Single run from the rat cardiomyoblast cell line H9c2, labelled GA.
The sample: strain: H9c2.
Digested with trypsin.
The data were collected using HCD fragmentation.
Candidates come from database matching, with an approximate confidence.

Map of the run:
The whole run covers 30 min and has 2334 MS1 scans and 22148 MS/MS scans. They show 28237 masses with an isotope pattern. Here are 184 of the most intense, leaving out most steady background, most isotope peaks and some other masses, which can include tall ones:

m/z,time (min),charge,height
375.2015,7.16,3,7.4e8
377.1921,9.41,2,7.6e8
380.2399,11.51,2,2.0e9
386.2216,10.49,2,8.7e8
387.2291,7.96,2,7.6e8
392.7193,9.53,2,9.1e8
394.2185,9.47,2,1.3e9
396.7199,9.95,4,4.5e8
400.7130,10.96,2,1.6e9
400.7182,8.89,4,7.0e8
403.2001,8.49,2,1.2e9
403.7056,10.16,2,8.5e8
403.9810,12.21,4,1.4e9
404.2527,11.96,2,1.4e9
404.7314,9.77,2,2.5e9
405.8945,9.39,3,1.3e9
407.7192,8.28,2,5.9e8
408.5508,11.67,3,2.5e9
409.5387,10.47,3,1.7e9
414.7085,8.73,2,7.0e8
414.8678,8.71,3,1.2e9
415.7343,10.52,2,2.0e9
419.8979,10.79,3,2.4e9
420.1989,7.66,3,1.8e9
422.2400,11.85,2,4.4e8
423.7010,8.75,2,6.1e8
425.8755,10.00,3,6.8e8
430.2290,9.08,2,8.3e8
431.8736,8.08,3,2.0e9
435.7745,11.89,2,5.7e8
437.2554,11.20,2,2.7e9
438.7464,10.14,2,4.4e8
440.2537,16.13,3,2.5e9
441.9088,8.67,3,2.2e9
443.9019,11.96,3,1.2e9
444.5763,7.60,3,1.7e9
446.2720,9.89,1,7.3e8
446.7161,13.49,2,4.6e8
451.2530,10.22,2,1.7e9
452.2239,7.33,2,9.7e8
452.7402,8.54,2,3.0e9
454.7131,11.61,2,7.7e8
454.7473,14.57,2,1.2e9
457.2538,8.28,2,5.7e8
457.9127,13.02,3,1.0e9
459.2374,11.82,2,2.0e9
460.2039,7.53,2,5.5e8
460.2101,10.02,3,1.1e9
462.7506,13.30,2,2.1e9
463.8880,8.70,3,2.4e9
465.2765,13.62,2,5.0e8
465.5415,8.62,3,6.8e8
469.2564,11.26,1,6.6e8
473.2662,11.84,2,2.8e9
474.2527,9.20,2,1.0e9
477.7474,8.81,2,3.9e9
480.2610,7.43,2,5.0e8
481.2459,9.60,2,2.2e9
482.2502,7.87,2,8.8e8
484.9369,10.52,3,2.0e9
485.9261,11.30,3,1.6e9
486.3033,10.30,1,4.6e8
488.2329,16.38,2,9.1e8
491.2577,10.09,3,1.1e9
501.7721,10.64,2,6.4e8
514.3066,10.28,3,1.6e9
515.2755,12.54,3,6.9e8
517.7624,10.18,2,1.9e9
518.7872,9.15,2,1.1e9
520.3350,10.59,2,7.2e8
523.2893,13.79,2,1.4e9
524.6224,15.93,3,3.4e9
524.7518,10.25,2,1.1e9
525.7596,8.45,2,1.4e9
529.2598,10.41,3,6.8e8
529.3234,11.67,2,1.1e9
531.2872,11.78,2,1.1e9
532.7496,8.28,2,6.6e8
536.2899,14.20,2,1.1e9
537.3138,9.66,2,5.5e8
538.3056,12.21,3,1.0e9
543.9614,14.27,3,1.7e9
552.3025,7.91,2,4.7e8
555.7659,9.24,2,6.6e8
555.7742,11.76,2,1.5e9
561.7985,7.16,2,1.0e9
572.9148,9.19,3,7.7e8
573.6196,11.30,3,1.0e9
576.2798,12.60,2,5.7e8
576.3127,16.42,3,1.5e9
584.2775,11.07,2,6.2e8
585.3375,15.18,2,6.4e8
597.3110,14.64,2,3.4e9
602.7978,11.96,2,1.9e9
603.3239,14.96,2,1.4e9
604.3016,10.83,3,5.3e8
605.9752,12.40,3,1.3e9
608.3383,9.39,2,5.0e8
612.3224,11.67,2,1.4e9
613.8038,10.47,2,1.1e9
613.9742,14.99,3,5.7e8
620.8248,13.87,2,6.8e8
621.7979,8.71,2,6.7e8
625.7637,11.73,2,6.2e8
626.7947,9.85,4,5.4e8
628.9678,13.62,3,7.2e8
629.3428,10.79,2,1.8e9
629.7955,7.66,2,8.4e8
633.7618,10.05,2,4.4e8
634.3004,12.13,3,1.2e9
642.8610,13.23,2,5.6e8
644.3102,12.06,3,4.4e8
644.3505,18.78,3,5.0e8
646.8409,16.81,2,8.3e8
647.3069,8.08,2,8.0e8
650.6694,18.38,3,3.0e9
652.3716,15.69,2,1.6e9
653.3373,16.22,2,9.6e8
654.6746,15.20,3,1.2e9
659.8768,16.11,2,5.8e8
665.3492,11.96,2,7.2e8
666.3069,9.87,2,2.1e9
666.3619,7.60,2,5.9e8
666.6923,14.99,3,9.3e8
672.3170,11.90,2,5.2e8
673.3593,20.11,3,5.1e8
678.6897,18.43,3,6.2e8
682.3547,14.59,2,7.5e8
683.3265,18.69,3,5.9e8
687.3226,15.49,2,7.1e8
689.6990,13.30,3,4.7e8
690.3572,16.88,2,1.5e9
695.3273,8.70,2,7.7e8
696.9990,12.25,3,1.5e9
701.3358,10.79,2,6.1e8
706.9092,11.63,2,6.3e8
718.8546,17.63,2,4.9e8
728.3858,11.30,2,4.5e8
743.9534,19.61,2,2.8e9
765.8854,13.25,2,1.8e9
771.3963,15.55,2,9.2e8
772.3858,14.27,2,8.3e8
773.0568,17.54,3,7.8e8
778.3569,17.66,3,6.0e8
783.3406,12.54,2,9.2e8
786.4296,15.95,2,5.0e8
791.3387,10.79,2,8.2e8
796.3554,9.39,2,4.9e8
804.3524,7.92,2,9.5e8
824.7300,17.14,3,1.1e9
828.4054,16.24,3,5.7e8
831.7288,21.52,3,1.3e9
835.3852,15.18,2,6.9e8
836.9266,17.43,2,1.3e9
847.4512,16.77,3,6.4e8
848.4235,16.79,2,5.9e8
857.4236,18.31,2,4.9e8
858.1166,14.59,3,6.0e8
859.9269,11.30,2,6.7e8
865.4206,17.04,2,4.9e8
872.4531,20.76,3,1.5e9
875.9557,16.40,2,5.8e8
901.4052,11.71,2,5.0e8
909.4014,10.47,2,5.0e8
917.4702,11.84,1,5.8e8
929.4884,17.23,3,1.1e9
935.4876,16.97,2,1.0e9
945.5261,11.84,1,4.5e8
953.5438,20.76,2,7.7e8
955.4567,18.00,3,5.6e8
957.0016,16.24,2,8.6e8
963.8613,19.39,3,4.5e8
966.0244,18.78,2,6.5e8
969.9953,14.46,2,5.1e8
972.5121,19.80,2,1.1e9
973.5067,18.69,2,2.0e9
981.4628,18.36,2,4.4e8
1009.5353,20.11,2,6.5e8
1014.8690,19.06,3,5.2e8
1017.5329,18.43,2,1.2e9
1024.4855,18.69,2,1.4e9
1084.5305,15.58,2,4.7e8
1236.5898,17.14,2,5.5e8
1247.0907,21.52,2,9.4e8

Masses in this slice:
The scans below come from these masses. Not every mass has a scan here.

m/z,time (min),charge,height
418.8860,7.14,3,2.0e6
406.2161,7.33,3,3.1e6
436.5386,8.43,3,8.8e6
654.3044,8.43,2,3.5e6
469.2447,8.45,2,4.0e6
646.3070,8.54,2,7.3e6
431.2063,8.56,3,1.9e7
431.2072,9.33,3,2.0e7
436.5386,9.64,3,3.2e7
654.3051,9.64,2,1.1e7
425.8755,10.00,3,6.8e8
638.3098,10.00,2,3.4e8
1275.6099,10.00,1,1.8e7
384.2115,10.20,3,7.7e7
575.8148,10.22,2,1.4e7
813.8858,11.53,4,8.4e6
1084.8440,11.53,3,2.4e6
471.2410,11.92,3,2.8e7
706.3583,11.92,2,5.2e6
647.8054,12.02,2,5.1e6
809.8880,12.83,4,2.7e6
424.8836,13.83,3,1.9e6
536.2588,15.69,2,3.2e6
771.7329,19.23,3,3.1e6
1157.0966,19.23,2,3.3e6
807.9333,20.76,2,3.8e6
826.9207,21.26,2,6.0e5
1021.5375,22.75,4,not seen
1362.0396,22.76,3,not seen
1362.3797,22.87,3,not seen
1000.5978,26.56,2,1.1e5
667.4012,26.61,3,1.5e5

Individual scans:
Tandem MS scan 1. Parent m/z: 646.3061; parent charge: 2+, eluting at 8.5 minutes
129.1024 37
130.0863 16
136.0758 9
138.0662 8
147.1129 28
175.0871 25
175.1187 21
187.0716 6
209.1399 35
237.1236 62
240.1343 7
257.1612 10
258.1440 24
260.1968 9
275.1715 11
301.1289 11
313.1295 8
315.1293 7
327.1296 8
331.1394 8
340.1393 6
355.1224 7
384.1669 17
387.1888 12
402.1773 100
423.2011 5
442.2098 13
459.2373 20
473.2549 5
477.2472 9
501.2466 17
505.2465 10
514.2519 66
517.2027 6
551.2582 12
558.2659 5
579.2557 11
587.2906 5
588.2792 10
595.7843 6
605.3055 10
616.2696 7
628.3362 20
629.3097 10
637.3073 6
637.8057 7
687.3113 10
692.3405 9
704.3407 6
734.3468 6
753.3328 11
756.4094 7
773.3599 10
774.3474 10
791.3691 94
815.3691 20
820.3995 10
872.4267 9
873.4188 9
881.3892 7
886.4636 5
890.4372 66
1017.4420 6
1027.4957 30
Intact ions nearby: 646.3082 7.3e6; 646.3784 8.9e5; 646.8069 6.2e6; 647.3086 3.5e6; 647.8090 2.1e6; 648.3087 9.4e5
Putative peptide: TYHVGEQW(ox)QK (highly likely)
Fragment annotation: b3+ (402.1773) | y6+ (791.3691) | y8++ (514.2519) | y7+ (890.4372) | a2+ (237.1236) | y1-H2O+ (129.1024) | y8+ (1027.4957) | y1+ (147.1129) | y2-NH3+ (258.1440) | y3-H2O+ (459.2373) | b7+ (815.3691) | b3-H2O+ (384.1669) | b4+ (501.2466) | y1-NH3+ (130.0863) | y2+ (275.1715) | int YH (301.1289) | y2-H2O+ (257.1612) | y6-NH3+ (774.3474) | y4+ (605.3055) | y4-NH3+ (588.2792) | y8-H2O++ (505.2465) | b6+ (687.3113) | y6-H2O+ (773.3599) | Y immonium (136.0758) | y7-H2O+ (872.4267) | y3+ (477.2472) | y7-NH3+ (873.4188) | int QW(ox) (331.1394) | int GEQ (315.1293) | p-H2O++ M+1 (637.8057) | int GE (187.0716) | int GEQW(ox) (517.2027) | b8+ (1017.4420) | y9++ (595.7843) | p-H2O++ (637.3073) | y5+ (734.3468) | int HVGE (423.2011) | b5+ (558.2659) | y4-H2O+ (587.2906)

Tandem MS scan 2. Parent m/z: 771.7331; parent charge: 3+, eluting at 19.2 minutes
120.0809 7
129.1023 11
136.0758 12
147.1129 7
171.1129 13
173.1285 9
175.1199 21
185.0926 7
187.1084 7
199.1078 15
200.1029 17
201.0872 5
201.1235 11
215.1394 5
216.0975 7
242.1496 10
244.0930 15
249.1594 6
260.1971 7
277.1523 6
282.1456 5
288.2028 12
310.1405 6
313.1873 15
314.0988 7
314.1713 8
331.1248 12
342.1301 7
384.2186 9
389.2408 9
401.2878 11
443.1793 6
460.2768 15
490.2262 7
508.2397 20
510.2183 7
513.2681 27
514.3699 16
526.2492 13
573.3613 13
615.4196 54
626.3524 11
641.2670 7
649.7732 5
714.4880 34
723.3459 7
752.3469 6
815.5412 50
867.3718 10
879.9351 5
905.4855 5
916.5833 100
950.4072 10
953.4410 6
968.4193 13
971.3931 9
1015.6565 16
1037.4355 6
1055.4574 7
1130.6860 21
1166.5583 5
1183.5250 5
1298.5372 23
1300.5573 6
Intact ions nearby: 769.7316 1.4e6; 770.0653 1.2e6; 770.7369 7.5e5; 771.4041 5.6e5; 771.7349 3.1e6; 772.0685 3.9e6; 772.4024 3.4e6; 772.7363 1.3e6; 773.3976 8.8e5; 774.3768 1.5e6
Putative peptide: EPTPTPEDTSQDVTTVTLLLR (highly likely)
Fragment annotation: y8+ (916.5833) | y5+ (615.4196) | y7+ (815.5412) | y6+ (714.4880) | b12+ (1298.5372) | y10+ (1130.6860) | y1+ (175.1199) | b5-H2O+ (508.2397) | y4+ (514.3699) | y9+ (1015.6565) | int QD (244.0930) | a2+ (199.1078) | b5+ (526.2492) | b9+ (968.4193) | y2+ (288.2028) | int SQD (331.1248) | y3+ (401.2878) | int VT (201.1235) | b9-H2O+ (950.4072) | b8+ (867.3718) | int VT-CO (173.1285) | int PED (342.1301) | b10+ (1055.4574) | int SQ (216.0975) | b10-H2O+ (1037.4355) | b3-H2O+ (310.1405) | b7+ (752.3469) | int TPED (443.1793) | int TL (215.1394) | b11+ (1183.5250)

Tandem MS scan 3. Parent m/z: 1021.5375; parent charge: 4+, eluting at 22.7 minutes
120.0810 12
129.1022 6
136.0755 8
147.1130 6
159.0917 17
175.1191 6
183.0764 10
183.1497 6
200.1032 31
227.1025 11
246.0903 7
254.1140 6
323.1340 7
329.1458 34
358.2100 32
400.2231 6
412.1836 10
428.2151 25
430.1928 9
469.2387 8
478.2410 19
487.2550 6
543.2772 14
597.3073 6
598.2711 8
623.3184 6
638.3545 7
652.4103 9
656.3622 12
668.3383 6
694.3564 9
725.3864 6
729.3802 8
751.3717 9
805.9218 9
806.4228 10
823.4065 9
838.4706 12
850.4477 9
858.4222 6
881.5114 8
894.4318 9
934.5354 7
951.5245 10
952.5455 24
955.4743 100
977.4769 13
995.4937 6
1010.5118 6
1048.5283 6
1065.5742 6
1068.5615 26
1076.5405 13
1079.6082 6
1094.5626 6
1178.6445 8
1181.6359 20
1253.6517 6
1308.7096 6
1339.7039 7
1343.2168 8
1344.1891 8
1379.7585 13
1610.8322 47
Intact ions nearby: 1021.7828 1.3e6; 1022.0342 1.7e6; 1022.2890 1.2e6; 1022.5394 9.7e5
Putative peptide: AQEVPLSLLQTQAPEPLWAEATVPSSSAILPELEEPGGK (almost certain)
Fragment annotation: y9+ (955.4743) | y16+ (1610.8322) | b3+ (329.1458) | y4+ (358.2100) | b2+ (200.1032) | y10+ (1068.5615) | b4+ (428.2151) | y11+ (1181.6359) | y9++ (478.2410) | W immonium (159.0917) | int PSSSAI (543.2772) | b13+ (1379.7585) | b8+ (838.4706) | int PE (227.1025) | b2-NH3+ (183.0764) | y16++ M+1 (806.4228) | y16++ (805.9218) | int PSSSA (430.1928) | int PEPLWA (694.3564) | int PELEE (598.2711) | y26-NH3++ (1344.1891) | y5-H2O+ (469.2387) | y7+ (729.3802) | b9-NH3+ (934.5354) | y13+ (1339.7039) | b6+ (638.3545) | b10+ (1079.6082) | a4+ (400.2231) | int PLWAEA (668.3383) | y1-H2O+ (129.1022) | y5+ (487.2550) | b12+ (1308.7096) | int PLWAE (597.3073) | y1+ (147.1130) | b7+ (725.3864) | y8+ (858.4222) | int PEPLW (623.3184)

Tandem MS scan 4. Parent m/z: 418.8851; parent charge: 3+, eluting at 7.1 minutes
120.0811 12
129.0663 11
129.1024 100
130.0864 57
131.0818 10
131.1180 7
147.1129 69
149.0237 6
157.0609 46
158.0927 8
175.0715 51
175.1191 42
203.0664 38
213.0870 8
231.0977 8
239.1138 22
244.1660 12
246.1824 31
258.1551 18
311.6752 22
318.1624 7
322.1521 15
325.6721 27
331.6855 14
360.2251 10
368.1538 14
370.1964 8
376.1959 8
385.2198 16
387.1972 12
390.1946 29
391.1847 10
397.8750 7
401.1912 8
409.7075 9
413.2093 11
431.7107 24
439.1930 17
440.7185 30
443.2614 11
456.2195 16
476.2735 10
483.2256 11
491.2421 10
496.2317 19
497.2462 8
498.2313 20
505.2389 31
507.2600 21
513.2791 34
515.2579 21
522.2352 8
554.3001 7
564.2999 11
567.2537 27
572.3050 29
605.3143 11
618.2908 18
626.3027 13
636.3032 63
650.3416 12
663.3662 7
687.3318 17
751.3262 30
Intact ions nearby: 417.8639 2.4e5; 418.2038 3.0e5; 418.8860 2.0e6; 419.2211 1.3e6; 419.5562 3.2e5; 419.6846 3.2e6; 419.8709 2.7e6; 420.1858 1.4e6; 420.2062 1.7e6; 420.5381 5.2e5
Putative peptide: RVEQHETEVK (almost certain)
Fragment annotation: y1-H2O+ (129.1024) | y1+ (147.1129) | y1-NH3+ (130.0864) | b4+ (513.2791) | b8++ (505.2389) | y2+ (246.1824) | b7++ (440.7185) | b6++ (390.1946) | b5++ (325.6721) | b7-H2O++ (431.7107) | b8-H2O++ (496.2317) | b3+ (385.2198) | b2-NH3++ (120.0811) | b5+ (650.3416) | p-NH3+++ (413.2093) | y5+ (605.3143) | y8-H2O++ (491.2421) | y4+ (476.2735)

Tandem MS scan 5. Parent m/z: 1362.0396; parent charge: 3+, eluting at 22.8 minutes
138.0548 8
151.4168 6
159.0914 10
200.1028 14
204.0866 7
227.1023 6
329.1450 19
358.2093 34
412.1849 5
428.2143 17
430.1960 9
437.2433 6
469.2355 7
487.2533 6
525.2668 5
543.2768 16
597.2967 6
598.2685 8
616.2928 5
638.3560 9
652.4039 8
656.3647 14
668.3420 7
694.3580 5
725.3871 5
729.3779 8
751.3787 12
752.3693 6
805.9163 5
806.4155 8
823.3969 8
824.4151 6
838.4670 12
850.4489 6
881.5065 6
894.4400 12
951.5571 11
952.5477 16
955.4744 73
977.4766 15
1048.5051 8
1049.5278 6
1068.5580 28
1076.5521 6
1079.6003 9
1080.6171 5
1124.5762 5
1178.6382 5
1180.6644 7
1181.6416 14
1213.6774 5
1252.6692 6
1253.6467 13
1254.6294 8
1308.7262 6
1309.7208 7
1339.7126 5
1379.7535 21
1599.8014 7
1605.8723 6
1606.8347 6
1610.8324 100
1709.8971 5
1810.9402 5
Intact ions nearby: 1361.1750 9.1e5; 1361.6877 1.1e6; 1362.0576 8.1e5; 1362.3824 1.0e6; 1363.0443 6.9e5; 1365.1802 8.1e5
Putative peptide: AQEVPLSLLQTQAPEPLWAEATVPSSSAILPELEEPGGK at M+1 (almost certain)
Fragment annotation: y16+ (1610.8324) | y9+ (955.4744) | y4+ (358.2093) | y10+ (1068.5580) | b13+ (1379.7535) | b3+ (329.1450) | b4+ (428.2143) | int PSSSAI (543.2768) | b2+ (200.1028) | y11+ (1181.6416) | b8+ (838.4670) | b9+ (951.5571) | W immonium (159.0914) | b6+ (638.3560) | int PSSSA (430.1960) | b10+ (1079.6003) | int PLSLLQ (652.4039) | int PELEE (598.2685) | y16++ M+1 (806.4155) | y7+ (729.3779) | b11+ (1180.6644) | y5-H2O+ (469.2355) | b12+ M+1 (1309.7208) | int PLWAEA (668.3420) | y12+ (1252.6692) | b12+ (1308.7262) | int PEPL (437.2433) | y5+ (487.2533) | int PE (227.1023) | int PEPLWA (694.3580) | y6+ (616.2928) | y16++ (805.9163) | b5+ (525.2668) | b7+ (725.3871) | y13+ (1339.7126) | y17+ (1709.8971) | y18+ (1810.9402)

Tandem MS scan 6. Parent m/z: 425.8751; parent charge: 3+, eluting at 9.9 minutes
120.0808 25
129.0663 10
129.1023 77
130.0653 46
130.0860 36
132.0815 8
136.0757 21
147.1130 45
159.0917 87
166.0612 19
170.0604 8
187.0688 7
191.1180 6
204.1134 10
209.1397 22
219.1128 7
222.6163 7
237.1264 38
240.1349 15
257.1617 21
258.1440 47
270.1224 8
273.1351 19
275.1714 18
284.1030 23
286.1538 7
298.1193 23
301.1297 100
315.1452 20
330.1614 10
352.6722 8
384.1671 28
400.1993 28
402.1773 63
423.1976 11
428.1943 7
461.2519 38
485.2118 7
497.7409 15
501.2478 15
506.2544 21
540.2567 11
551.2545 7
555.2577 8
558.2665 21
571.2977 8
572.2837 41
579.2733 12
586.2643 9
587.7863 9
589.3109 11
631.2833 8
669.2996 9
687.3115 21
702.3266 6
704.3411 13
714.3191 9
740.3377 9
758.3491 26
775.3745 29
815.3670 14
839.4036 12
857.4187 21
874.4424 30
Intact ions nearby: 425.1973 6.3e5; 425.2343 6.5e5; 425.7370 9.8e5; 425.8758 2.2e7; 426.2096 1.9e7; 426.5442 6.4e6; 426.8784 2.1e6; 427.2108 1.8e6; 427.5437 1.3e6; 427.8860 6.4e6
Against scan 1, the neutral mass is about 15.99 Da lighter. Shared peaks include that scan's b3+, b4+, b5+, b6+, b7+, y1+ and y2+. Shifted by that mass, divided by the ion's charge: that scan's y3+ to 461.2519, y4+ to 589.3109, y6+ to 775.3745, y7+ to 874.4424, y8++ to 506.2544.
Putative peptide: TYHVGEQWQK (almost certain)
Fragment annotation: int YH (301.1297) | W immonium (159.0917) | y1-H2O+ (129.1023) | b3+ (402.1773) | y2-NH3+ (258.1440) | y1+ (147.1130) | y4-NH3+ (572.2837) | y3+ (461.2519) | a2+ (237.1264) | y1-NH3+ (130.0860) | y7+ (874.4424) | y6+ (775.3745) | int YHV (400.1993) | b3-H2O+ (384.1671) | y6-NH3+ (758.3491) | y8++ (506.2544) | b6+ (687.3115) | Y immonium (136.0757) | y7-NH3+ (857.4187) | b5+ (558.2665) | y2-H2O+ (257.1617) | int QW (315.1452) | int YH-CO (273.1351) | y2+ (275.1714) | y8-NH3++ (497.7409) | b4+ (501.2478) | b7+ (815.3670) | y9-NH3++ (579.2733) | b5-H2O+ (540.2567) | int HVGE (423.1976) | y4+ (589.3109) | b6-H2O+ (669.2996) | y9++ (587.7863) | y4-H2O+ (571.2977) | y3-NH3++ (222.6163)

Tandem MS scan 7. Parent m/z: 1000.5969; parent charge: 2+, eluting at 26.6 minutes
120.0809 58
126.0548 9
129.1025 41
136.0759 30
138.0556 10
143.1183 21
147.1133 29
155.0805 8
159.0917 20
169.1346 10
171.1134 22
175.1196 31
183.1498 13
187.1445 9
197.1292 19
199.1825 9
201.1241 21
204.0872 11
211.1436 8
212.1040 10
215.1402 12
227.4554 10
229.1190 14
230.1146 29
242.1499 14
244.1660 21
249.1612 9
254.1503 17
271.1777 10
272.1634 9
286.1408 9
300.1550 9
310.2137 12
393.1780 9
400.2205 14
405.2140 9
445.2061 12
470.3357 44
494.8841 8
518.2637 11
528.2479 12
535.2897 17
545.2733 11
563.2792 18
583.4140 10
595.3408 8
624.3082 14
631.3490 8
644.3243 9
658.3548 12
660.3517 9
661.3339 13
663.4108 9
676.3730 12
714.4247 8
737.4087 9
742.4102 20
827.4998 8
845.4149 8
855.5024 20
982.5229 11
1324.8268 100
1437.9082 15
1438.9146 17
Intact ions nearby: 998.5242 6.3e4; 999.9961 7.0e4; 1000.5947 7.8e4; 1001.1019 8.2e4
Putative peptide: GLTQYIPVLVDAFLPLLK (highly likely)
Fragment annotation: y12+ (1324.8268) | F immonium (120.0809) | y4+ (470.3357) | y1-H2O+ (129.1025) | Y immonium (136.0759) | y1+ (147.1133) | int TQ (230.1146) | b2+ (171.1134) | a3+ (244.1660) | a2+ (143.1183) | int PV (197.1292) | b5+ (563.2792) | y13+ M+1 (1438.9146) | a5+ (535.2897) | b3-H2O+ (254.1503) | y13+ (1437.9082) | b4+ (400.2205) | int IP-CO (183.1498) | int IPV (310.2137) | b6-H2O+ (658.3548) | int LT (215.1402) | b6+ (676.3730) | b5-H2O+ (545.2733) | int PV-CO (169.1346) | int TQ-H2O (212.1040) | y5+ (583.4140) | int QYI (405.2140) | b3+ (272.1634) | int LT-CO (187.1445) | int VDA (286.1408) | int TQY (393.1780) | int IP (211.1436)

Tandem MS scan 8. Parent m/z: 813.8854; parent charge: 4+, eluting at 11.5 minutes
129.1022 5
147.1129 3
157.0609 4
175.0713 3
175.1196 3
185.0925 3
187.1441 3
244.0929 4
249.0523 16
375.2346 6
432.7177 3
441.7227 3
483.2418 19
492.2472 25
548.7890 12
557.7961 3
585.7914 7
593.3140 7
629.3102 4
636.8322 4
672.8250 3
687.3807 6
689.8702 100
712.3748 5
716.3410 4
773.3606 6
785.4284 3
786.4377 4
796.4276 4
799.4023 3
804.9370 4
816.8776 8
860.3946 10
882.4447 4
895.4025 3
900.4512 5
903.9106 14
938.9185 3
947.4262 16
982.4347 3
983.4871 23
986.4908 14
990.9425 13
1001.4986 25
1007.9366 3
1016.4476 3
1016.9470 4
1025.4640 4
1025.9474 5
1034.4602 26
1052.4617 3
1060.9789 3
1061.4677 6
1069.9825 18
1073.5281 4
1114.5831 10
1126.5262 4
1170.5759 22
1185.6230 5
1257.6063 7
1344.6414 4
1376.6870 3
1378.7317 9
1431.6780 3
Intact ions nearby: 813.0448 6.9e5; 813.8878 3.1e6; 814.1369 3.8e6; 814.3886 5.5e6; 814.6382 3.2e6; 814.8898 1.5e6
Putative peptide: LPGPSLM(ox)STTLASSSSSSNSSSPSPSDTSSHKK (almost certain)
Fragment annotation: y21++ (1034.4602) | b10+ (1001.4986) | b10-H2O+ (983.4871) | y11+ (1170.5759) | y22++ (1069.9825) | y19++ (947.4262) | y9+ (986.4908) | y18++ (903.9106) | y20++ (990.9425) | y17++ (860.3946) | b11+ (1114.5831) | y16++ (816.8776) | y12+ (1257.6063) | y11++ (585.7914) | y15++ (773.3606) | y6+ (687.3807) | y22-NH3++ (1061.4677) | b7+ (712.3748) | y21-NH3++ (1025.9474) | b12+ (1185.6230) | y1-H2O+ (129.1022) | b9+ (900.4512) | y14++ (716.3410) | y13+ (1344.6414) | y12++ (629.3102) | y23++ (1126.5262) | y10+ (1073.5281) | b9-H2O+ (882.4447) | int SS-H2O (157.0609) | y19-NH3++ (938.9185) | y20-NH3++ (982.4347) | y22-H2O++ (1060.9789) | int SS (175.0713) | int PS (185.0925) | y18-NH3++ (895.4025) | y13++ (672.8250) | y1+ (147.1129) | y14+ (1431.6780) | b8+ (799.4023)

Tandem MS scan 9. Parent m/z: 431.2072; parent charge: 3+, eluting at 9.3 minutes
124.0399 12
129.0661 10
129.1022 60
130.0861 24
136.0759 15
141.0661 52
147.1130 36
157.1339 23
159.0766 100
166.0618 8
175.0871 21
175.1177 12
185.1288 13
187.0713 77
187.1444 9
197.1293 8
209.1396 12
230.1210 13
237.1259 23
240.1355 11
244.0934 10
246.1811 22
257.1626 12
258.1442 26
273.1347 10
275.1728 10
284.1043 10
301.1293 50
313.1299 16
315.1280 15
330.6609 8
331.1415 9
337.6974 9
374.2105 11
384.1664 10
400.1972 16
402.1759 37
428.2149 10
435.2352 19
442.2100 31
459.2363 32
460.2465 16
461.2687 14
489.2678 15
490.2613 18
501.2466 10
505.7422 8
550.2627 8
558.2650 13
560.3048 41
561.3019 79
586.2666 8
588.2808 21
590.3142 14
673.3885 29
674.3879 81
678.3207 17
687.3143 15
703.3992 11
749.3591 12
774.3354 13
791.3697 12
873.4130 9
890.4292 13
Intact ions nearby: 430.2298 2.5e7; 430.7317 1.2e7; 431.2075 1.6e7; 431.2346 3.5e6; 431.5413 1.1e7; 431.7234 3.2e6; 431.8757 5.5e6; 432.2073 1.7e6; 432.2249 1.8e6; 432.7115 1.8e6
The same neutral mass as scan 1, in a different charge state. Shared peaks include scan 1's b3+, b4+, b5+, b6+, y1+, y2+, y6+ and y7+.
Putative peptide: TYHVGEQW(ox)QK (more likely than not)
Fragment annotation: y1-H2O+ (129.1022) | b3+ (402.1759) | y1+ (147.1130) | y3-H2O+ (459.2363) | y2-NH3+ (258.1442) | y1-NH3+ (130.0861) | a2+ (237.1259) | y4-NH3+ (588.2808) | int YHV (400.1972) | b6+ (687.3143) | int GEQ (315.1280) | Y immonium (136.0759) | b5+ (558.2650) | y7+ (890.4292) | y6-NH3+ (774.3354) | y2-H2O+ (257.1626) | y6+ (791.3697) | y2+ (275.1728) | b3-H2O+ (384.1664) | b4+ (501.2466) | y7-NH3+ (873.4130) | y8-NH3++ (505.7422)

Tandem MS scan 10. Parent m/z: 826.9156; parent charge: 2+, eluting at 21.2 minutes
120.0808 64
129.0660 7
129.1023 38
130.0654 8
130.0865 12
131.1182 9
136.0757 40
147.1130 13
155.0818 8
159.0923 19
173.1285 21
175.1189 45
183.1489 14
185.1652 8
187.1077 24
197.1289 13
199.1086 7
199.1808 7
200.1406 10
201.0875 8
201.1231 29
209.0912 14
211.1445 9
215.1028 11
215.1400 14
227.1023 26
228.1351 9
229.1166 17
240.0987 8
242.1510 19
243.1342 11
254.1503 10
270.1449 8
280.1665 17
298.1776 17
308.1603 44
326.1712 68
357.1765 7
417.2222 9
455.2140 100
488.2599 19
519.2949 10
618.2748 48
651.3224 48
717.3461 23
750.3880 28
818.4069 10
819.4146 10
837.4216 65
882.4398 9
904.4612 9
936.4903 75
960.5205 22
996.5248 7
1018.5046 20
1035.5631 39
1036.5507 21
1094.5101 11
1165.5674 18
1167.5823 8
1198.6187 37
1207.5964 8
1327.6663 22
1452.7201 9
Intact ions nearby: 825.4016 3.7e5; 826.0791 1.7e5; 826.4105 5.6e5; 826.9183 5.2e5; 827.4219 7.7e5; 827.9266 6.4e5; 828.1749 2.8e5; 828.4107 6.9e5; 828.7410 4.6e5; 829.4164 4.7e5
Putative peptide: SLSSLFNNMEELIR (highly likely)
Fragment annotation: F immonium (120.0808) | y1+ (175.1189) | b2+ (201.1231) | a2+ (173.1285) | y8+ (1018.5046) | y9+ (1165.5674) | p-NH3++ (818.4069) | y7+ (904.4612) | y12+ (1452.7201) | b3-H2O+ (270.1449) | b4-H2O+ (357.1765)

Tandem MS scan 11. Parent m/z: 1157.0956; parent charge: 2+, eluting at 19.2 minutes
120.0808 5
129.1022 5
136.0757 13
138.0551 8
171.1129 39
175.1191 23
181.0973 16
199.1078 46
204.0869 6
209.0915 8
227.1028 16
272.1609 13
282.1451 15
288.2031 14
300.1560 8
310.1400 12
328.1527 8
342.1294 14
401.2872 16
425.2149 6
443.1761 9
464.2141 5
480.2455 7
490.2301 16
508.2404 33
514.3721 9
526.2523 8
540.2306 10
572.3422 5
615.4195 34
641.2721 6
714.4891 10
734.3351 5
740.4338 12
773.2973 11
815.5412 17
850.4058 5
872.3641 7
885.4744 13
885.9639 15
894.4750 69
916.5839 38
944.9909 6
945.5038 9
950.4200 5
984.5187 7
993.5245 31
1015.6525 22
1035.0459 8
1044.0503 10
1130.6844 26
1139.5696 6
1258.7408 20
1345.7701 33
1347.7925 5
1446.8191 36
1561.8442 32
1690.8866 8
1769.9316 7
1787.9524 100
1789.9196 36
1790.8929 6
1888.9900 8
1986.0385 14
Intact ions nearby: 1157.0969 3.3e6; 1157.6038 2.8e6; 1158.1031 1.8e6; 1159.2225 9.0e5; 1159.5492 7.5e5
The same neutral mass as scan 2, in a different charge state and at about the same time. Shared peaks include scan 2's y3+, y4+, y5+, y6+, y7+, y8+, y9+ and y10+.
Putative peptide: EPTPTPEDTSQDVTTVTLLLR (almost certain)
Fragment annotation: y16+ (1787.9524) | y16++ (894.4750) | a2+ (199.1078) | y8+ (916.5839) | y13+ (1446.8191) | y5+ (615.4195) | b5-H2O+ (508.2404) | y12+ (1345.7701) | y14+ (1561.8442) | y18++ (993.5245) | y10+ (1130.6844) | y1+ (175.1191) | y9+ (1015.6525) | y11+ (1258.7408) | y7+ (815.5412) | b2+ (227.1028) | y3+ (401.2872) | y16-NH3++ (885.9639) | int PED (342.1294) | y18+ (1986.0385) | y2+ (288.2031) | y16-H2O++ (885.4744) | b3-H2O+ (310.1400) | int PTPED (540.2306) | y19++ (1044.0503) | y6+ (714.4891) | int TPED (443.1761) | y4+ (514.3721) | y19-H2O++ (1035.0459) | y15+ (1690.8866) | a3+ (300.1560) | y17+ (1888.9900) | b2-H2O+ (209.0915) | b5+ (526.2523) | b3+ (328.1527) | y16-H2O+ (1769.9316) | y18-H2O++ (984.5187) | y17++ (944.9909) | b7-H2O+ (734.3351) | b9-H2O+ (950.4200)

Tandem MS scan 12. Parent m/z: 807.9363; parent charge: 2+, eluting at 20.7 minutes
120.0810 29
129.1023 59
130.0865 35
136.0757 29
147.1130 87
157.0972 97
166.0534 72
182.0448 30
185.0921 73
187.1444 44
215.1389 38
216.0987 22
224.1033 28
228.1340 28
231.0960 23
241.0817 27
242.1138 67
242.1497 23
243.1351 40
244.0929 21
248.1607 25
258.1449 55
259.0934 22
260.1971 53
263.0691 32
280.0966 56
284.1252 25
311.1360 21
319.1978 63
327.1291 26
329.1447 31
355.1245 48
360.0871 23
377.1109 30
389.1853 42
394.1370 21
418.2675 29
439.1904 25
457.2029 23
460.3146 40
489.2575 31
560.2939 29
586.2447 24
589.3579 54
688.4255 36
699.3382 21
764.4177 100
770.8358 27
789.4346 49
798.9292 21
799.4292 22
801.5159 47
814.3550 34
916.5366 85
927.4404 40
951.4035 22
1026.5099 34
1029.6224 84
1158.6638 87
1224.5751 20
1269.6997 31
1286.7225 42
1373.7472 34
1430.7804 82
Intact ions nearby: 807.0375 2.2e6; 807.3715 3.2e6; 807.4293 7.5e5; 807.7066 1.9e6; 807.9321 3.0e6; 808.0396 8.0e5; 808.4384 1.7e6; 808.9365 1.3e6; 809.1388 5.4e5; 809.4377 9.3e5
Putative peptide: SPGSQELDLVESLLK (almost certain)
Fragment annotation: y14++ (764.4177) | a2+ (157.0972) | y1+ (147.1130) | y10+ (1158.6638) | y8+ (916.5366) | y9+ (1029.6224) | y13+ (1430.7804) | b2+ (185.0921) | b3+ (242.1138) | y1-H2O+ (129.1023) | y5+ (589.3579) | y2+ (260.1971) | y7+ (801.5159) | y11+ (1286.7225) | y4+ (460.3146) | b9+ (927.4404) | int EL (243.1351) | int EL-CO (215.1389) | y6+ (688.4255) | y1-NH3+ (130.0865) | y12+ (1373.7472) | b8+ (814.3550) | b10+ (1026.5099) | b4+ (329.1447) | y11-NH3+ (1269.6997) | b3-H2O+ (224.1033) | b5-H2O+ (439.1904) | b6+ (586.2447) | b5+ (457.2029) | p-NH3++ (799.4292) | int SQ (216.0987) | b4-H2O+ (311.1360) | p-H2O++ (798.9292) | b7+ (699.3382) | b12-H2O+ (1224.5751)

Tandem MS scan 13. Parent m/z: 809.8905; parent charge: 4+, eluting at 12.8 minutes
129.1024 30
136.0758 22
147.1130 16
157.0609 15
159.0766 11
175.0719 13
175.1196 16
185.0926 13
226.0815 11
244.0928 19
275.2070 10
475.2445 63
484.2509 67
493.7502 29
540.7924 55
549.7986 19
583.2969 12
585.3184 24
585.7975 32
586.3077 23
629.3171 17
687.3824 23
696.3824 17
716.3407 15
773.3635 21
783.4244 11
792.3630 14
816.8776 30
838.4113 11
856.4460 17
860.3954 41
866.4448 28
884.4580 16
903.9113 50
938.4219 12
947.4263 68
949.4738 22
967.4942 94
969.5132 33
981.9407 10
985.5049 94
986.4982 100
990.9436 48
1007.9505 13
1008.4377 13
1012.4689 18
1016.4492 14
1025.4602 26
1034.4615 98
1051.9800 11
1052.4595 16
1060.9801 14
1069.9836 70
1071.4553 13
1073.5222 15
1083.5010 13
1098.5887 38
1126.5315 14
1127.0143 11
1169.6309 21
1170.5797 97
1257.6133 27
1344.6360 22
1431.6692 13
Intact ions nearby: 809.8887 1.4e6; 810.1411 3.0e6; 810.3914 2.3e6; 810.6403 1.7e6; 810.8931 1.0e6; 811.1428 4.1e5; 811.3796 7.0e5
Relative to scan 8, this peptide measures about 15.98 Da lighter. Recurring here: scan 8's y16++, y17++, y18++, y19++, y20++, y21++, y22++ and y23++. Shifted by that mass: that scan's b7+ to 696.3824, b9+ to 884.4580, b10+ to 985.5049, b11+ to 1098.5887, b12+ to 1169.6309.
Putative peptide: LPGPSLMSTTLASSSSSSNSSSPSPSDTSSHKK (almost certain)
Fragment annotation: y9+ (986.4982) | y21++ (1034.4615) | y11+ (1170.5797) | b10-H2O+ (967.4942) | b10+ (985.5049) | y22++ (1069.9836) | y19++ (947.4263) | y18++ (903.9113) | y20++ (990.9436) | y17++ (860.3954) | b11+ (1098.5887) | y11++ (585.7975) | y16++ (816.8776) | y1-H2O+ (129.1024) | y9++ (493.7502) | b9-H2O+ (866.4448) | y12+ (1257.6133) | y21-H2O++ (1025.4602) | y6+ (687.3824) | y13+ (1344.6360) | b12+ (1169.6309) | y15++ (773.3635) | b7+ (696.3824) | y12++ (629.3171) | y1+ (147.1130) | b9+ (884.4580) | int SS-H2O (157.0609) | y10+ (1073.5222) | y14++ (716.3407) | y22-H2O++ (1060.9801) | y23++ (1126.5315) | int SS (175.0719) | int PS (185.0926) | y14+ (1431.6692) | int PGPSLM (583.2969) | y19-H2O++ (938.4219) | int AS (159.0766) | y20-H2O++ (981.9407) | y2+ (275.2070)

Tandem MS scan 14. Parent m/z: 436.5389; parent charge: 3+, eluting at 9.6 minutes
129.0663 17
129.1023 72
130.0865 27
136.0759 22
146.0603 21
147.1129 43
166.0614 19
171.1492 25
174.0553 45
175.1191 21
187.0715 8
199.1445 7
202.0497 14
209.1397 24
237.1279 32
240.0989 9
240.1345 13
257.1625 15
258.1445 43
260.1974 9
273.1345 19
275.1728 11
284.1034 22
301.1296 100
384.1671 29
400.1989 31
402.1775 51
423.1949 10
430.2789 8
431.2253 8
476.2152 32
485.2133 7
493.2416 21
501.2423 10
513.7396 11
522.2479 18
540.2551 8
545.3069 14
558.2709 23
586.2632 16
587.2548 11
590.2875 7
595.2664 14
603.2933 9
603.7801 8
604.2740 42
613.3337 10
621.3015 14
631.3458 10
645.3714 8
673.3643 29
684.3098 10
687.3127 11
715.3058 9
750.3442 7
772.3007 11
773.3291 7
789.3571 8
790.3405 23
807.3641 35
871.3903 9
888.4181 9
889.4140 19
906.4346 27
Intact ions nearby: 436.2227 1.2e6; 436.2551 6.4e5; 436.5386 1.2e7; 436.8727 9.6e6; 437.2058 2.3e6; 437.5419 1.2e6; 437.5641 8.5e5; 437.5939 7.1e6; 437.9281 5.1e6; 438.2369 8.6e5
Compared with scan 6, this peptide measures about 31.99 Da heavier. Shared peaks include scan 6's b3+, b4+, b5+, b6+, y1+ and y2+. Moved by the same mass, divided by the ion's charge: that scan's y3+ to 493.2416, y4+ to 621.3015, y6+ to 807.3641, y7+ to 906.4346, y8++ to 522.2479.
Putative peptide: TYHVGEQW(diox)QK (highly likely)
Fragment annotation: int YH (301.1296) | y1-H2O+ (129.1023) | b3+ (402.1775) | y2-NH3+ (258.1445) | y1+ (147.1129) | y4-NH3+ (604.2740) | y6+ (807.3641) | y3-NH3+ (476.2152) | a2+ (237.1279) | int YHV (400.1989) | b3-H2O+ (384.1671) | y1-NH3+ (130.0865) | y7+ (906.4346) | y6-NH3+ (790.3405) | b5+ (558.2709) | Y immonium (136.0759) | y3+ (493.2416) | y7-NH3+ (889.4140) | int YH-CO (273.1345) | y8++ (522.2479) | y2-H2O+ (257.1625) | y4+ (621.3015) | y9-NH3++ (595.2664) | b6+ (687.3127) | y8-NH3++ (513.7396) | y2+ (275.1728) | b4+ (501.2423) | y4-H2O+ (603.2933) | y7-H2O+ (888.4181) | y9++ (603.7801) | int GE (187.0715) | b5-H2O+ (540.2551) | y6-H2O+ (789.3571) | y5+ (750.3442)

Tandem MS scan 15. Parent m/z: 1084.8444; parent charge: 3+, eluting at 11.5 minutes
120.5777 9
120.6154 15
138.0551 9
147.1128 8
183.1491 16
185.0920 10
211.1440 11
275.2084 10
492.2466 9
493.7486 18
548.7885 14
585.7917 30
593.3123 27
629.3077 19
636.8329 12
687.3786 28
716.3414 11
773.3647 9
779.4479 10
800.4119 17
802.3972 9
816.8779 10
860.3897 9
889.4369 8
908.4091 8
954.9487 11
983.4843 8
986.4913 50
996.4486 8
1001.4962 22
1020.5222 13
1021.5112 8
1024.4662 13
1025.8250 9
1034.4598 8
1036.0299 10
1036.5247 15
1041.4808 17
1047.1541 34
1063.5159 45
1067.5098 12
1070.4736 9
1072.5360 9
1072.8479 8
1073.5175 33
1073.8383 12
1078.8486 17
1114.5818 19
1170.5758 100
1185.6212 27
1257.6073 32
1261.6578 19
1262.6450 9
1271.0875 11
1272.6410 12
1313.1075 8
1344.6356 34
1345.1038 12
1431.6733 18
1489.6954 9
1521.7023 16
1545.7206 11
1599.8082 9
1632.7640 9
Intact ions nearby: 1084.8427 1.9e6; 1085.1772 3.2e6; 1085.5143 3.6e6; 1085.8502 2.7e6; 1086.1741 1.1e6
Same neutral mass as scan 8, at another charge and at about the same time. The peaks in common include scan 8's y12++, y13+, y14+, y14++, y15++, y16++, y17++ and y21++.
Putative peptide: LPGPSLM(ox)STTLASSSSSSNSSSPSPSDTSSHKK (almost certain)
Fragment annotation: y11+ (1170.5758) | y9+ (986.4913) | p-CH4SO+++ (1063.5159) | y32+++ (1047.1541) | y13+ (1344.6356) | y10+ (1073.5175) | y12+ (1257.6073) | y11++ (585.7917) | y6+ (687.3786) | b12+ (1185.6212) | b10+ (1001.4962) | y12++ (629.3077) | b11+ (1114.5818) | y9++ (493.7486) | y14+ (1431.6733) | p-H2O+++ (1078.8486) | y31++ (1521.7023) | a2+ (183.1491) | b13+ (1272.6410) | y26++ (1271.0875) | y15+ (1545.7206) | y14++ (716.3414) | b2+ (211.1440) | y2+ (275.2084) | int PS (185.0920) | y16++ (816.8779) | y16+ (1632.7640) | y31-CH4SO++ (1489.6954) | y17++ (860.3897) | y15++ (773.3647) | y7+ (802.3972) | b10-H2O+ (983.4843) | y21++ (1034.4598) | y1+ (147.1128) | y8+ (889.4369)

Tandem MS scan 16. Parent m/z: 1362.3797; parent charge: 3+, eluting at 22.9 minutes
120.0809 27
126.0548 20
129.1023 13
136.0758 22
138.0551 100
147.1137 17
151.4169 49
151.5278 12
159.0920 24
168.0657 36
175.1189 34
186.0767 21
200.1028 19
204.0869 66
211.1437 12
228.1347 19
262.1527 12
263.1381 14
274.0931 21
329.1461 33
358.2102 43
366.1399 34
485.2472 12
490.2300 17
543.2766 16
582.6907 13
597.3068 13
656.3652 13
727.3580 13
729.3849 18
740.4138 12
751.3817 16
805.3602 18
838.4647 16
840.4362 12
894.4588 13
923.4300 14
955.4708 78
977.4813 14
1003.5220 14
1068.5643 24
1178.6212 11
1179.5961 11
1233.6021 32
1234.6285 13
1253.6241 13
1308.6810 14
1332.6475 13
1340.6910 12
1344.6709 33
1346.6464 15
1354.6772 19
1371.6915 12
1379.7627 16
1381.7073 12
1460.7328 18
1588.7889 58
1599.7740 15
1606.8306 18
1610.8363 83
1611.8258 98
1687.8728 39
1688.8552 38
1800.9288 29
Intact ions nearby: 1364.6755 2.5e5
Putative peptide: AQEVPLSLLQTQAPEPLWAEATVPSSSAILPELEEPGGK at M+2 (highly likely)
Fragment annotation: y16+ M+1 (1611.8258) | y16+ (1610.8363) | y9+ (955.4708) | y4+ (358.2102) | b3+ (329.1461) | W immonium (159.0920) | y10+ (1068.5643) | b2+ (200.1028) | y7+ (729.3849) | y1+ (147.1137) | b13+ (1379.7627) | int PSSSAI (543.2766) | b8+ (838.4647) | y1-H2O+ (129.1023) | int PLWAE (597.3068)

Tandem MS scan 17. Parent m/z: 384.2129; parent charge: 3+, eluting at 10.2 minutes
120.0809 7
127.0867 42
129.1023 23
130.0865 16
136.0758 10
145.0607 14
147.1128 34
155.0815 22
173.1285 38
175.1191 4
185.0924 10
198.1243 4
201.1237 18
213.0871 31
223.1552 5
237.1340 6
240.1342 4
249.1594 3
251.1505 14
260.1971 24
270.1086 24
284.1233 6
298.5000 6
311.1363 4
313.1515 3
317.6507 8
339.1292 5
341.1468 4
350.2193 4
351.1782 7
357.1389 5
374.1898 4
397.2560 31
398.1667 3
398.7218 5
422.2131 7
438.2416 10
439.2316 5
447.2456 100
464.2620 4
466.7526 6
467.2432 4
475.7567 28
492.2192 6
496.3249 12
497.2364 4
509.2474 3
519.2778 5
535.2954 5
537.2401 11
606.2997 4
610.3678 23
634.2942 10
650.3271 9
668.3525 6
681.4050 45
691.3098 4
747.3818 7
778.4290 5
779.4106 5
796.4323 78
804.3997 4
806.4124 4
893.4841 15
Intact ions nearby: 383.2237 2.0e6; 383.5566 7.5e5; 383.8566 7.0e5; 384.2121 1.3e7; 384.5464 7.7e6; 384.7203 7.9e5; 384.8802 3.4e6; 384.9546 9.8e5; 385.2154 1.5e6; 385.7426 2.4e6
Putative peptide: ISGPDANVHLK (almost certain)
Fragment annotation: y8++ (447.2456) | y7+ (796.4323) | y6+ (681.4050) | int GP-CO (127.0867) | a2+ (173.1285) | y1+ (147.1128) | y3+ (397.2560) | int PD (213.0871) | y9++ (475.7567) | y2+ (260.1971) | int GPD (270.1086) | y1-H2O+ (129.1023) | y5+ (610.3678) | int GP (155.0815) | b2+ (201.1237) | y1-NH3+ (130.0865) | y8+ (893.4841) | int SG (145.0607) | int HL (251.1505) | y4+ (496.3249) | y8-H2O++ (438.2416) | int PDANVH (634.2942) | int PD-CO (185.0924) | int NVH (351.1782) | int ANVH (422.2131) | y8+++ (298.5000) | int VH (237.1340) | int PDA (284.1233) | y9-H2O++ (466.7526) | int SGPD (357.1389) | int HL-CO (223.1552) | y7-NH3+ (779.4106) | y10++ (519.2778) | y7++ (398.7218) | y7-H2O+ (778.4290) | y9-NH3++ (467.2432) | int VHL (350.2193) | int NVHL (464.2620) | int PDANV (497.2364) | int GPDA (341.1468) | b3-H2O+ (240.1342) | int PDAN (398.1667)

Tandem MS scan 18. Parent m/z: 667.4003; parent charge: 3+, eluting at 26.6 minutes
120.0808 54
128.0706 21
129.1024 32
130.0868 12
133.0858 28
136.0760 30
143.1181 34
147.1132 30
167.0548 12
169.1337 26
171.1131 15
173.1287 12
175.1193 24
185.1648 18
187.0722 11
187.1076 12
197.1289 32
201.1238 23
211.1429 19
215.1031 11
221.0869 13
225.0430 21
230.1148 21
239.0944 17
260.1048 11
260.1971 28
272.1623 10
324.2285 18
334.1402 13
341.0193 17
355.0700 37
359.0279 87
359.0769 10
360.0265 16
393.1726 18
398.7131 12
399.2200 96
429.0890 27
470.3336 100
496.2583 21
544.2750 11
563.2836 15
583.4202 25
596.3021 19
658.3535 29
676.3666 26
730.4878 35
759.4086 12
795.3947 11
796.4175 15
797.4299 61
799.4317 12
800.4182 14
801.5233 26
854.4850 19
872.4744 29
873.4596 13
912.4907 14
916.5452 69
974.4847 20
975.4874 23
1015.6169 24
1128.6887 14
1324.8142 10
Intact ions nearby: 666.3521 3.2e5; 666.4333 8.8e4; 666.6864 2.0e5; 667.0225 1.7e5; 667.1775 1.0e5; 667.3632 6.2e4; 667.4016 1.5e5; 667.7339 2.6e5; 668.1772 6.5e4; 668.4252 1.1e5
The same neutral mass as scan 7, at another charge and at about the same time. The peaks in common include scan 7's b2+, b3+, b5+, b6+, y1+, y4+, y5+ and y12+.
Putative peptide: GLTQYIPVLVDAFLPLLK (almost certain)
Fragment annotation: y4+ (470.3336) | y8+ (916.5452) | F immonium (120.0808) | y6+ (730.4878) | a2+ (143.1181) | y1-H2O+ (129.1024) | y1+ (147.1132) | Y immonium (136.0760) | b6-H2O+ (658.3535) | y2+ (260.1971) | y7+ (801.5233) | b6+ (676.3666) | y5+ (583.4202) | y9+ (1015.6169) | b8-H2O+ (854.4850) | int LPL (324.2285) | b5+ (563.2836) | b2+ (171.1131) | y10+ (1128.6887) | int DAF (334.1402) | y1-NH3+ (130.0868) | b3+ (272.1623) | y12+ (1324.8142)

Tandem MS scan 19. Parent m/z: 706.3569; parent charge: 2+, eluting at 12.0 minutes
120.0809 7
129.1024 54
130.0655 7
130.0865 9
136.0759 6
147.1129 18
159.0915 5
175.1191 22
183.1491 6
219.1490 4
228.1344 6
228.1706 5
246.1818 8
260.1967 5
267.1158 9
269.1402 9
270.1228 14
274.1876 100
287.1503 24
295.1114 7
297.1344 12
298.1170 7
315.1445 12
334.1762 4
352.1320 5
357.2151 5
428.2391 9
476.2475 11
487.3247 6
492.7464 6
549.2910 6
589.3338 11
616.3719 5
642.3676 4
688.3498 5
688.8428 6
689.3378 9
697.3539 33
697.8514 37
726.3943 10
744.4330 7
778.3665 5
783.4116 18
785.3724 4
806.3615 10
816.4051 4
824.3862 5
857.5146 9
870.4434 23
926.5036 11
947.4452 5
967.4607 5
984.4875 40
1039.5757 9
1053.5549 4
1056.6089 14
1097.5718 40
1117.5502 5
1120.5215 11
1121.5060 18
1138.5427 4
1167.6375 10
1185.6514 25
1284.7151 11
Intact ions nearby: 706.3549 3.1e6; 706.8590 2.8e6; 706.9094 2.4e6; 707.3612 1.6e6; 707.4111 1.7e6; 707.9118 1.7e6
Putative peptide: QWLNSGHISDVR (almost certain)
Fragment annotation: y2+ (274.1876) | y9+ (984.4875) | y10+ (1097.5718) | p-NH3++ (697.8514) | p-H2O++ (697.3539) | a2+ (287.1503) | y8+ (870.4434) | y1+ (175.1191) | y7+ (783.4116) | b10-NH3+ (1121.5060) | b2+ (315.1445) | b2-H2O+ (297.1344) | y5+ (589.3338) | b10-H2O+ (1120.5215) | y4+ (476.2475) | y6+ (726.3943) | b7-NH3+ (806.3615) | b2-NH3+ (298.1170) | y10++ (549.2910) | y9++ (492.7464) | int LN (228.1344) | y9-NH3+ (967.4607) | W immonium (159.0915)
Likely co-fragmented peptide: KVEAQLQELQVK (2+), giving y1+ (147.1129) | b2+ (228.1706) | y2+ (246.1818) | b3+ (357.2151) | y4+ (487.3247) | y5+ (616.3719) | y7+ (857.5146) | b9+ (1039.5757) | y9+ (1056.6089) | b10+ (1167.6375) | y10+ (1185.6514) | y11+ (1284.7151)

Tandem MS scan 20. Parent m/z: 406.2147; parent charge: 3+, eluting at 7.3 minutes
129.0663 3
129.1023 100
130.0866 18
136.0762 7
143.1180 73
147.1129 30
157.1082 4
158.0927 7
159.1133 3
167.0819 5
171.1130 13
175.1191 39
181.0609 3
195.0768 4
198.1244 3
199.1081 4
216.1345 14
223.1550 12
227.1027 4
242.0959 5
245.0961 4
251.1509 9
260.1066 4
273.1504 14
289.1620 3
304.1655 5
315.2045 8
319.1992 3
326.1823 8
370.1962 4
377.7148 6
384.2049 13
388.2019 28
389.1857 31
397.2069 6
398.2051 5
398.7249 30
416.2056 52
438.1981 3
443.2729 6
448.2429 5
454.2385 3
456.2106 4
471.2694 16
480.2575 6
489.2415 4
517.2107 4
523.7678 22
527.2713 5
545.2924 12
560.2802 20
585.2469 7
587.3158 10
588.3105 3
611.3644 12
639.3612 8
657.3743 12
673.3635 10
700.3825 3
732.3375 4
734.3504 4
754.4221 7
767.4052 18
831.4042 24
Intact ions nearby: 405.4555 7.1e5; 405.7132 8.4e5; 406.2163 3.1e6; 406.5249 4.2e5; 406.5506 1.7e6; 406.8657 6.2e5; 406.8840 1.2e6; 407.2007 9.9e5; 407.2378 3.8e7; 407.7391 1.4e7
Putative peptide: AVSKPM(ox)GGSAPAK (almost certain)
Fragment annotation: y1-H2O+ (129.1023) | a2+ (143.1180) | b9++ (416.2056) | y1+ (147.1129) | b9+ (831.4042) | y11++ (523.7678) | y1-NH3+ (130.0866) | y9-CH4SO+ (767.4052) | b2+ (171.1130) | y7+ (587.3158) | y3+ (315.2045) | y10++ (480.2575) | y8+ (734.3504) | int PM(ox)GGSA (517.2107)

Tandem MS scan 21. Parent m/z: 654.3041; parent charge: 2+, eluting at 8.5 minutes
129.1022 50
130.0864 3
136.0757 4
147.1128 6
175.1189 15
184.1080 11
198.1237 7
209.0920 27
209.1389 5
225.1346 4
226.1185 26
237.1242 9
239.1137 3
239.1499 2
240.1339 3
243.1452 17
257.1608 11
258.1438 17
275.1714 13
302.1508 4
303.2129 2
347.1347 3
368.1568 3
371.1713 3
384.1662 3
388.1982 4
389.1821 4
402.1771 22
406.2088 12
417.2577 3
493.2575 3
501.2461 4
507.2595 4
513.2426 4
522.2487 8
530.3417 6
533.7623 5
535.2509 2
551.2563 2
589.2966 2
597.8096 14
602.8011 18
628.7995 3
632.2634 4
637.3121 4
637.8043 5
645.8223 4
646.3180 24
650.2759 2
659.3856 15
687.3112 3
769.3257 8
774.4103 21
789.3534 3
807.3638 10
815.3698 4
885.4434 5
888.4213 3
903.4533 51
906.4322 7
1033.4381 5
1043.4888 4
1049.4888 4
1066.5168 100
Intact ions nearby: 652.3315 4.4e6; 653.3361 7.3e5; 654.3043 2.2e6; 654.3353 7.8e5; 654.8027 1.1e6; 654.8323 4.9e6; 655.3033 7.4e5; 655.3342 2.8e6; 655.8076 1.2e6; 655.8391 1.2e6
The same neutral mass as scan 14, in a different charge state. The peaks in common include scan 14's b3+, b4+, b6+, y1+, y2+, y6+, y7+ and y8++.
Putative peptide: TYHVGEQW(diox)QK (highly likely)
Fragment annotation: y1-H2O+ (129.1022) | b3+ (402.1771) | y2-NH3+ (258.1438) | y2+ (275.1714) | y2-H2O+ (257.1608) | y6+ (807.3638) | a2+ (237.1242) | y8++ (522.2487) | y7+ (906.4322) | y1+ (147.1128) | b8+ (1033.4381) | Y immonium (136.0757) | b4+ (501.2461) | y8+ (1043.4888) | b7+ (815.3698) | y8-H2O++ (513.2426) | y6-H2O+ (789.3534) | y1-NH3+ (130.0864) | y7-H2O+ (888.4213) | b6+ (687.3112) | b3-H2O+ (384.1662)

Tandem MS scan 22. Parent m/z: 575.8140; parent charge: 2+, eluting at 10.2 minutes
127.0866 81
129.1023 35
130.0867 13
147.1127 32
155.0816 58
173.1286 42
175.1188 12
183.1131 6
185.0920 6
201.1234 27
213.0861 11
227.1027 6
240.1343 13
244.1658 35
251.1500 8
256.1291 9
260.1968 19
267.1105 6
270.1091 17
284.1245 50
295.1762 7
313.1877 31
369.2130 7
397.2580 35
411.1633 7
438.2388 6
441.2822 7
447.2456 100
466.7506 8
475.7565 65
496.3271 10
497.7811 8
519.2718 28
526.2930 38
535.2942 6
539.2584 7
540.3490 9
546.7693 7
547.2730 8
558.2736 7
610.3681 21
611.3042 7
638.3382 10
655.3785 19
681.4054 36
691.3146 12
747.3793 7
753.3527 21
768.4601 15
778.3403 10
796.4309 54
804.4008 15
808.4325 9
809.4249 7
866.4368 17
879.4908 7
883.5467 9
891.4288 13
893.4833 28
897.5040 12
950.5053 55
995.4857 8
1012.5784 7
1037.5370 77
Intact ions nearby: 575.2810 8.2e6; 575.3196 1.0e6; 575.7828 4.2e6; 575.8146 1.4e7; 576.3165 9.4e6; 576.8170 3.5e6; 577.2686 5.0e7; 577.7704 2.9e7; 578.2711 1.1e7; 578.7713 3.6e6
The same neutral mass as scan 17, at another charge and at about the same time. The peaks in common include that scan's y4+, y5+, y6+, y7+, y8+, y8++, y9++ and y10++.
Putative peptide: ISGPDANVHLK (almost certain)
Fragment annotation: y8++ (447.2456) | int GP-CO (127.0866) | y10+ (1037.5370) | y9++ (475.7565) | int GP (155.0816) | y9+ (950.5053) | y7+ (796.4309) | int PDA (284.1245) | a2+ (173.1286) | y6+ (681.4054) | y3+ (397.2580) | y1-H2O+ (129.1023) | y1+ (147.1127) | y10++ (519.2718) | y8+ (893.4833) | b2+ (201.1234) | y5+ (610.3681) | y2+ (260.1968) | int GPD (270.1091) | b3-H2O+ (240.1343) | b9+ (891.4288) | y1-NH3+ (130.0867) | int PD (213.0861) | y4+ (496.3271) | int HL (251.1500) | y9-H2O++ (466.7506) | b2-H2O+ (183.1131) | y8-H2O++ (438.2388) | int PD-CO (185.0920)

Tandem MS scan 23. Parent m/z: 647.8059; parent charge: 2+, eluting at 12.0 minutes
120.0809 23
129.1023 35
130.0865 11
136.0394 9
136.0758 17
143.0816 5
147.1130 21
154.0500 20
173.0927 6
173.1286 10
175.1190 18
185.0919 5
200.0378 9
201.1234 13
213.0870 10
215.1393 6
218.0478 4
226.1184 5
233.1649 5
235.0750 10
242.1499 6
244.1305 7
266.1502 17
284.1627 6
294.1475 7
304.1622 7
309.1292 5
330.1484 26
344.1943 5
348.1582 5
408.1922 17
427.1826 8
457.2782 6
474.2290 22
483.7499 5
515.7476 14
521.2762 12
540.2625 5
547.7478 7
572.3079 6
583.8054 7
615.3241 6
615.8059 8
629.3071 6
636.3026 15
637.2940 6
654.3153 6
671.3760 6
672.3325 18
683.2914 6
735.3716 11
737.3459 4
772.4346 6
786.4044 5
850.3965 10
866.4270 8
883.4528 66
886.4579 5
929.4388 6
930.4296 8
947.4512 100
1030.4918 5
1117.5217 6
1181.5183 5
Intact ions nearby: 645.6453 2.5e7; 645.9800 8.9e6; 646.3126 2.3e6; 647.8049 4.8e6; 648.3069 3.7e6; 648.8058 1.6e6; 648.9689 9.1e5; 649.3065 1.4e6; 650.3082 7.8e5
Putative peptide: ISM(ox)PDVDLNM(ox)K (almost certain)
Fragment annotation: y8+ (947.4512) | y8-CH4SO+ (883.4528) | y1-H2O+ (129.1023) | b3-H2O+ (330.1484) | y8++ (474.2290) | y1+ (147.1130) | y3+ (408.1922) | y5+ (636.3026) | y9-CH4SO++ (515.7476) | b2+ (201.1234) | y4+ (521.2762) | y1-NH3+ (130.0865) | y6+ (735.3716) | int SM(ox) (235.0750) | y7+ (850.3965) | int PD (213.0870) | a2+ (173.1286) | p-CH4SO++ (615.8059) | y8-NH3+ (930.4296) | int PDVD (427.1826) | y2+ (294.1475) | y9++ (547.7478) | y5-CH4SO+ (572.3079) | b3-CH4SO+ (284.1627) | y10-CH4SO+ (1117.5217) | y4-CH4SO+ (457.2782) | y8-H2O+ (929.4388) | y6-CH4SO+ (671.3760) | y3-CH4SO+ (344.1943) | b3+ (348.1582) | y10+ (1181.5183) | int PD-CO (185.0919) | y7-CH4SO+ (786.4044) | y9-CH4SO+ (1030.4918)

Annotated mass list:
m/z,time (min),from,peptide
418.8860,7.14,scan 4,RVEQHETEVK
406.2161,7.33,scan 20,AVSKPM(ox)GGSAPAK
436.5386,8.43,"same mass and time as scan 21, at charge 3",TYHVGEQW(diox)QK
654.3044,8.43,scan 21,TYHVGEQW(diox)QK
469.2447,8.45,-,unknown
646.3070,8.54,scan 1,TYHVGEQW(ox)QK
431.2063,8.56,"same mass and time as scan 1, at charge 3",TYHVGEQW(ox)QK
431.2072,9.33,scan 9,TYHVGEQW(ox)QK (uncertain)
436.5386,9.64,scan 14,TYHVGEQW(diox)QK
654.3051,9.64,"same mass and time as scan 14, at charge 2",TYHVGEQW(diox)QK
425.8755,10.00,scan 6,TYHVGEQWQK
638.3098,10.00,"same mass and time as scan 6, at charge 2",TYHVGEQWQK
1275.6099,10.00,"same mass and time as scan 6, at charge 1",TYHVGEQWQK
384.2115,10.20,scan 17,ISGPDANVHLK
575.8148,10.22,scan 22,ISGPDANVHLK
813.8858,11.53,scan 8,LPGPSLM(ox)STTLASSSSSSNSSSPSPSDTSSHKK
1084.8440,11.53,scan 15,LPGPSLM(ox)STTLASSSSSSNSSSPSPSDTSSHKK
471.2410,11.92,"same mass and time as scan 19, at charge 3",QWLNSGHISDVR
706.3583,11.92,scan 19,QWLNSGHISDVR
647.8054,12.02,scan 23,ISM(ox)PDVDLNM(ox)K
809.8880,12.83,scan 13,LPGPSLMSTTLASSSSSSNSSSPSPSDTSSHKK
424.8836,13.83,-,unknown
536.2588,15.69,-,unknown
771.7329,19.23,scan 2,EPTPTPEDTSQDVTTVTLLLR
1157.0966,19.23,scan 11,EPTPTPEDTSQDVTTVTLLLR
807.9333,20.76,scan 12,SPGSQELDLVESLLK
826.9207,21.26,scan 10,SLSSLFNNMEELIR
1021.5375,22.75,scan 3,AQEVPLSLLQTQAPEPLWAEATVPSSSAILPELEEPGGK
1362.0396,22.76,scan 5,AQEVPLSLLQTQAPEPLWAEATVPSSSAILPELEEPGGK at M+1
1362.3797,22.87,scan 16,AQEVPLSLLQTQAPEPLWAEATVPSSSAILPELEEPGGK at M+2
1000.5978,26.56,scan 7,GLTQYIPVLVDAFLPLLK
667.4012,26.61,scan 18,GLTQYIPVLVDAFLPLLK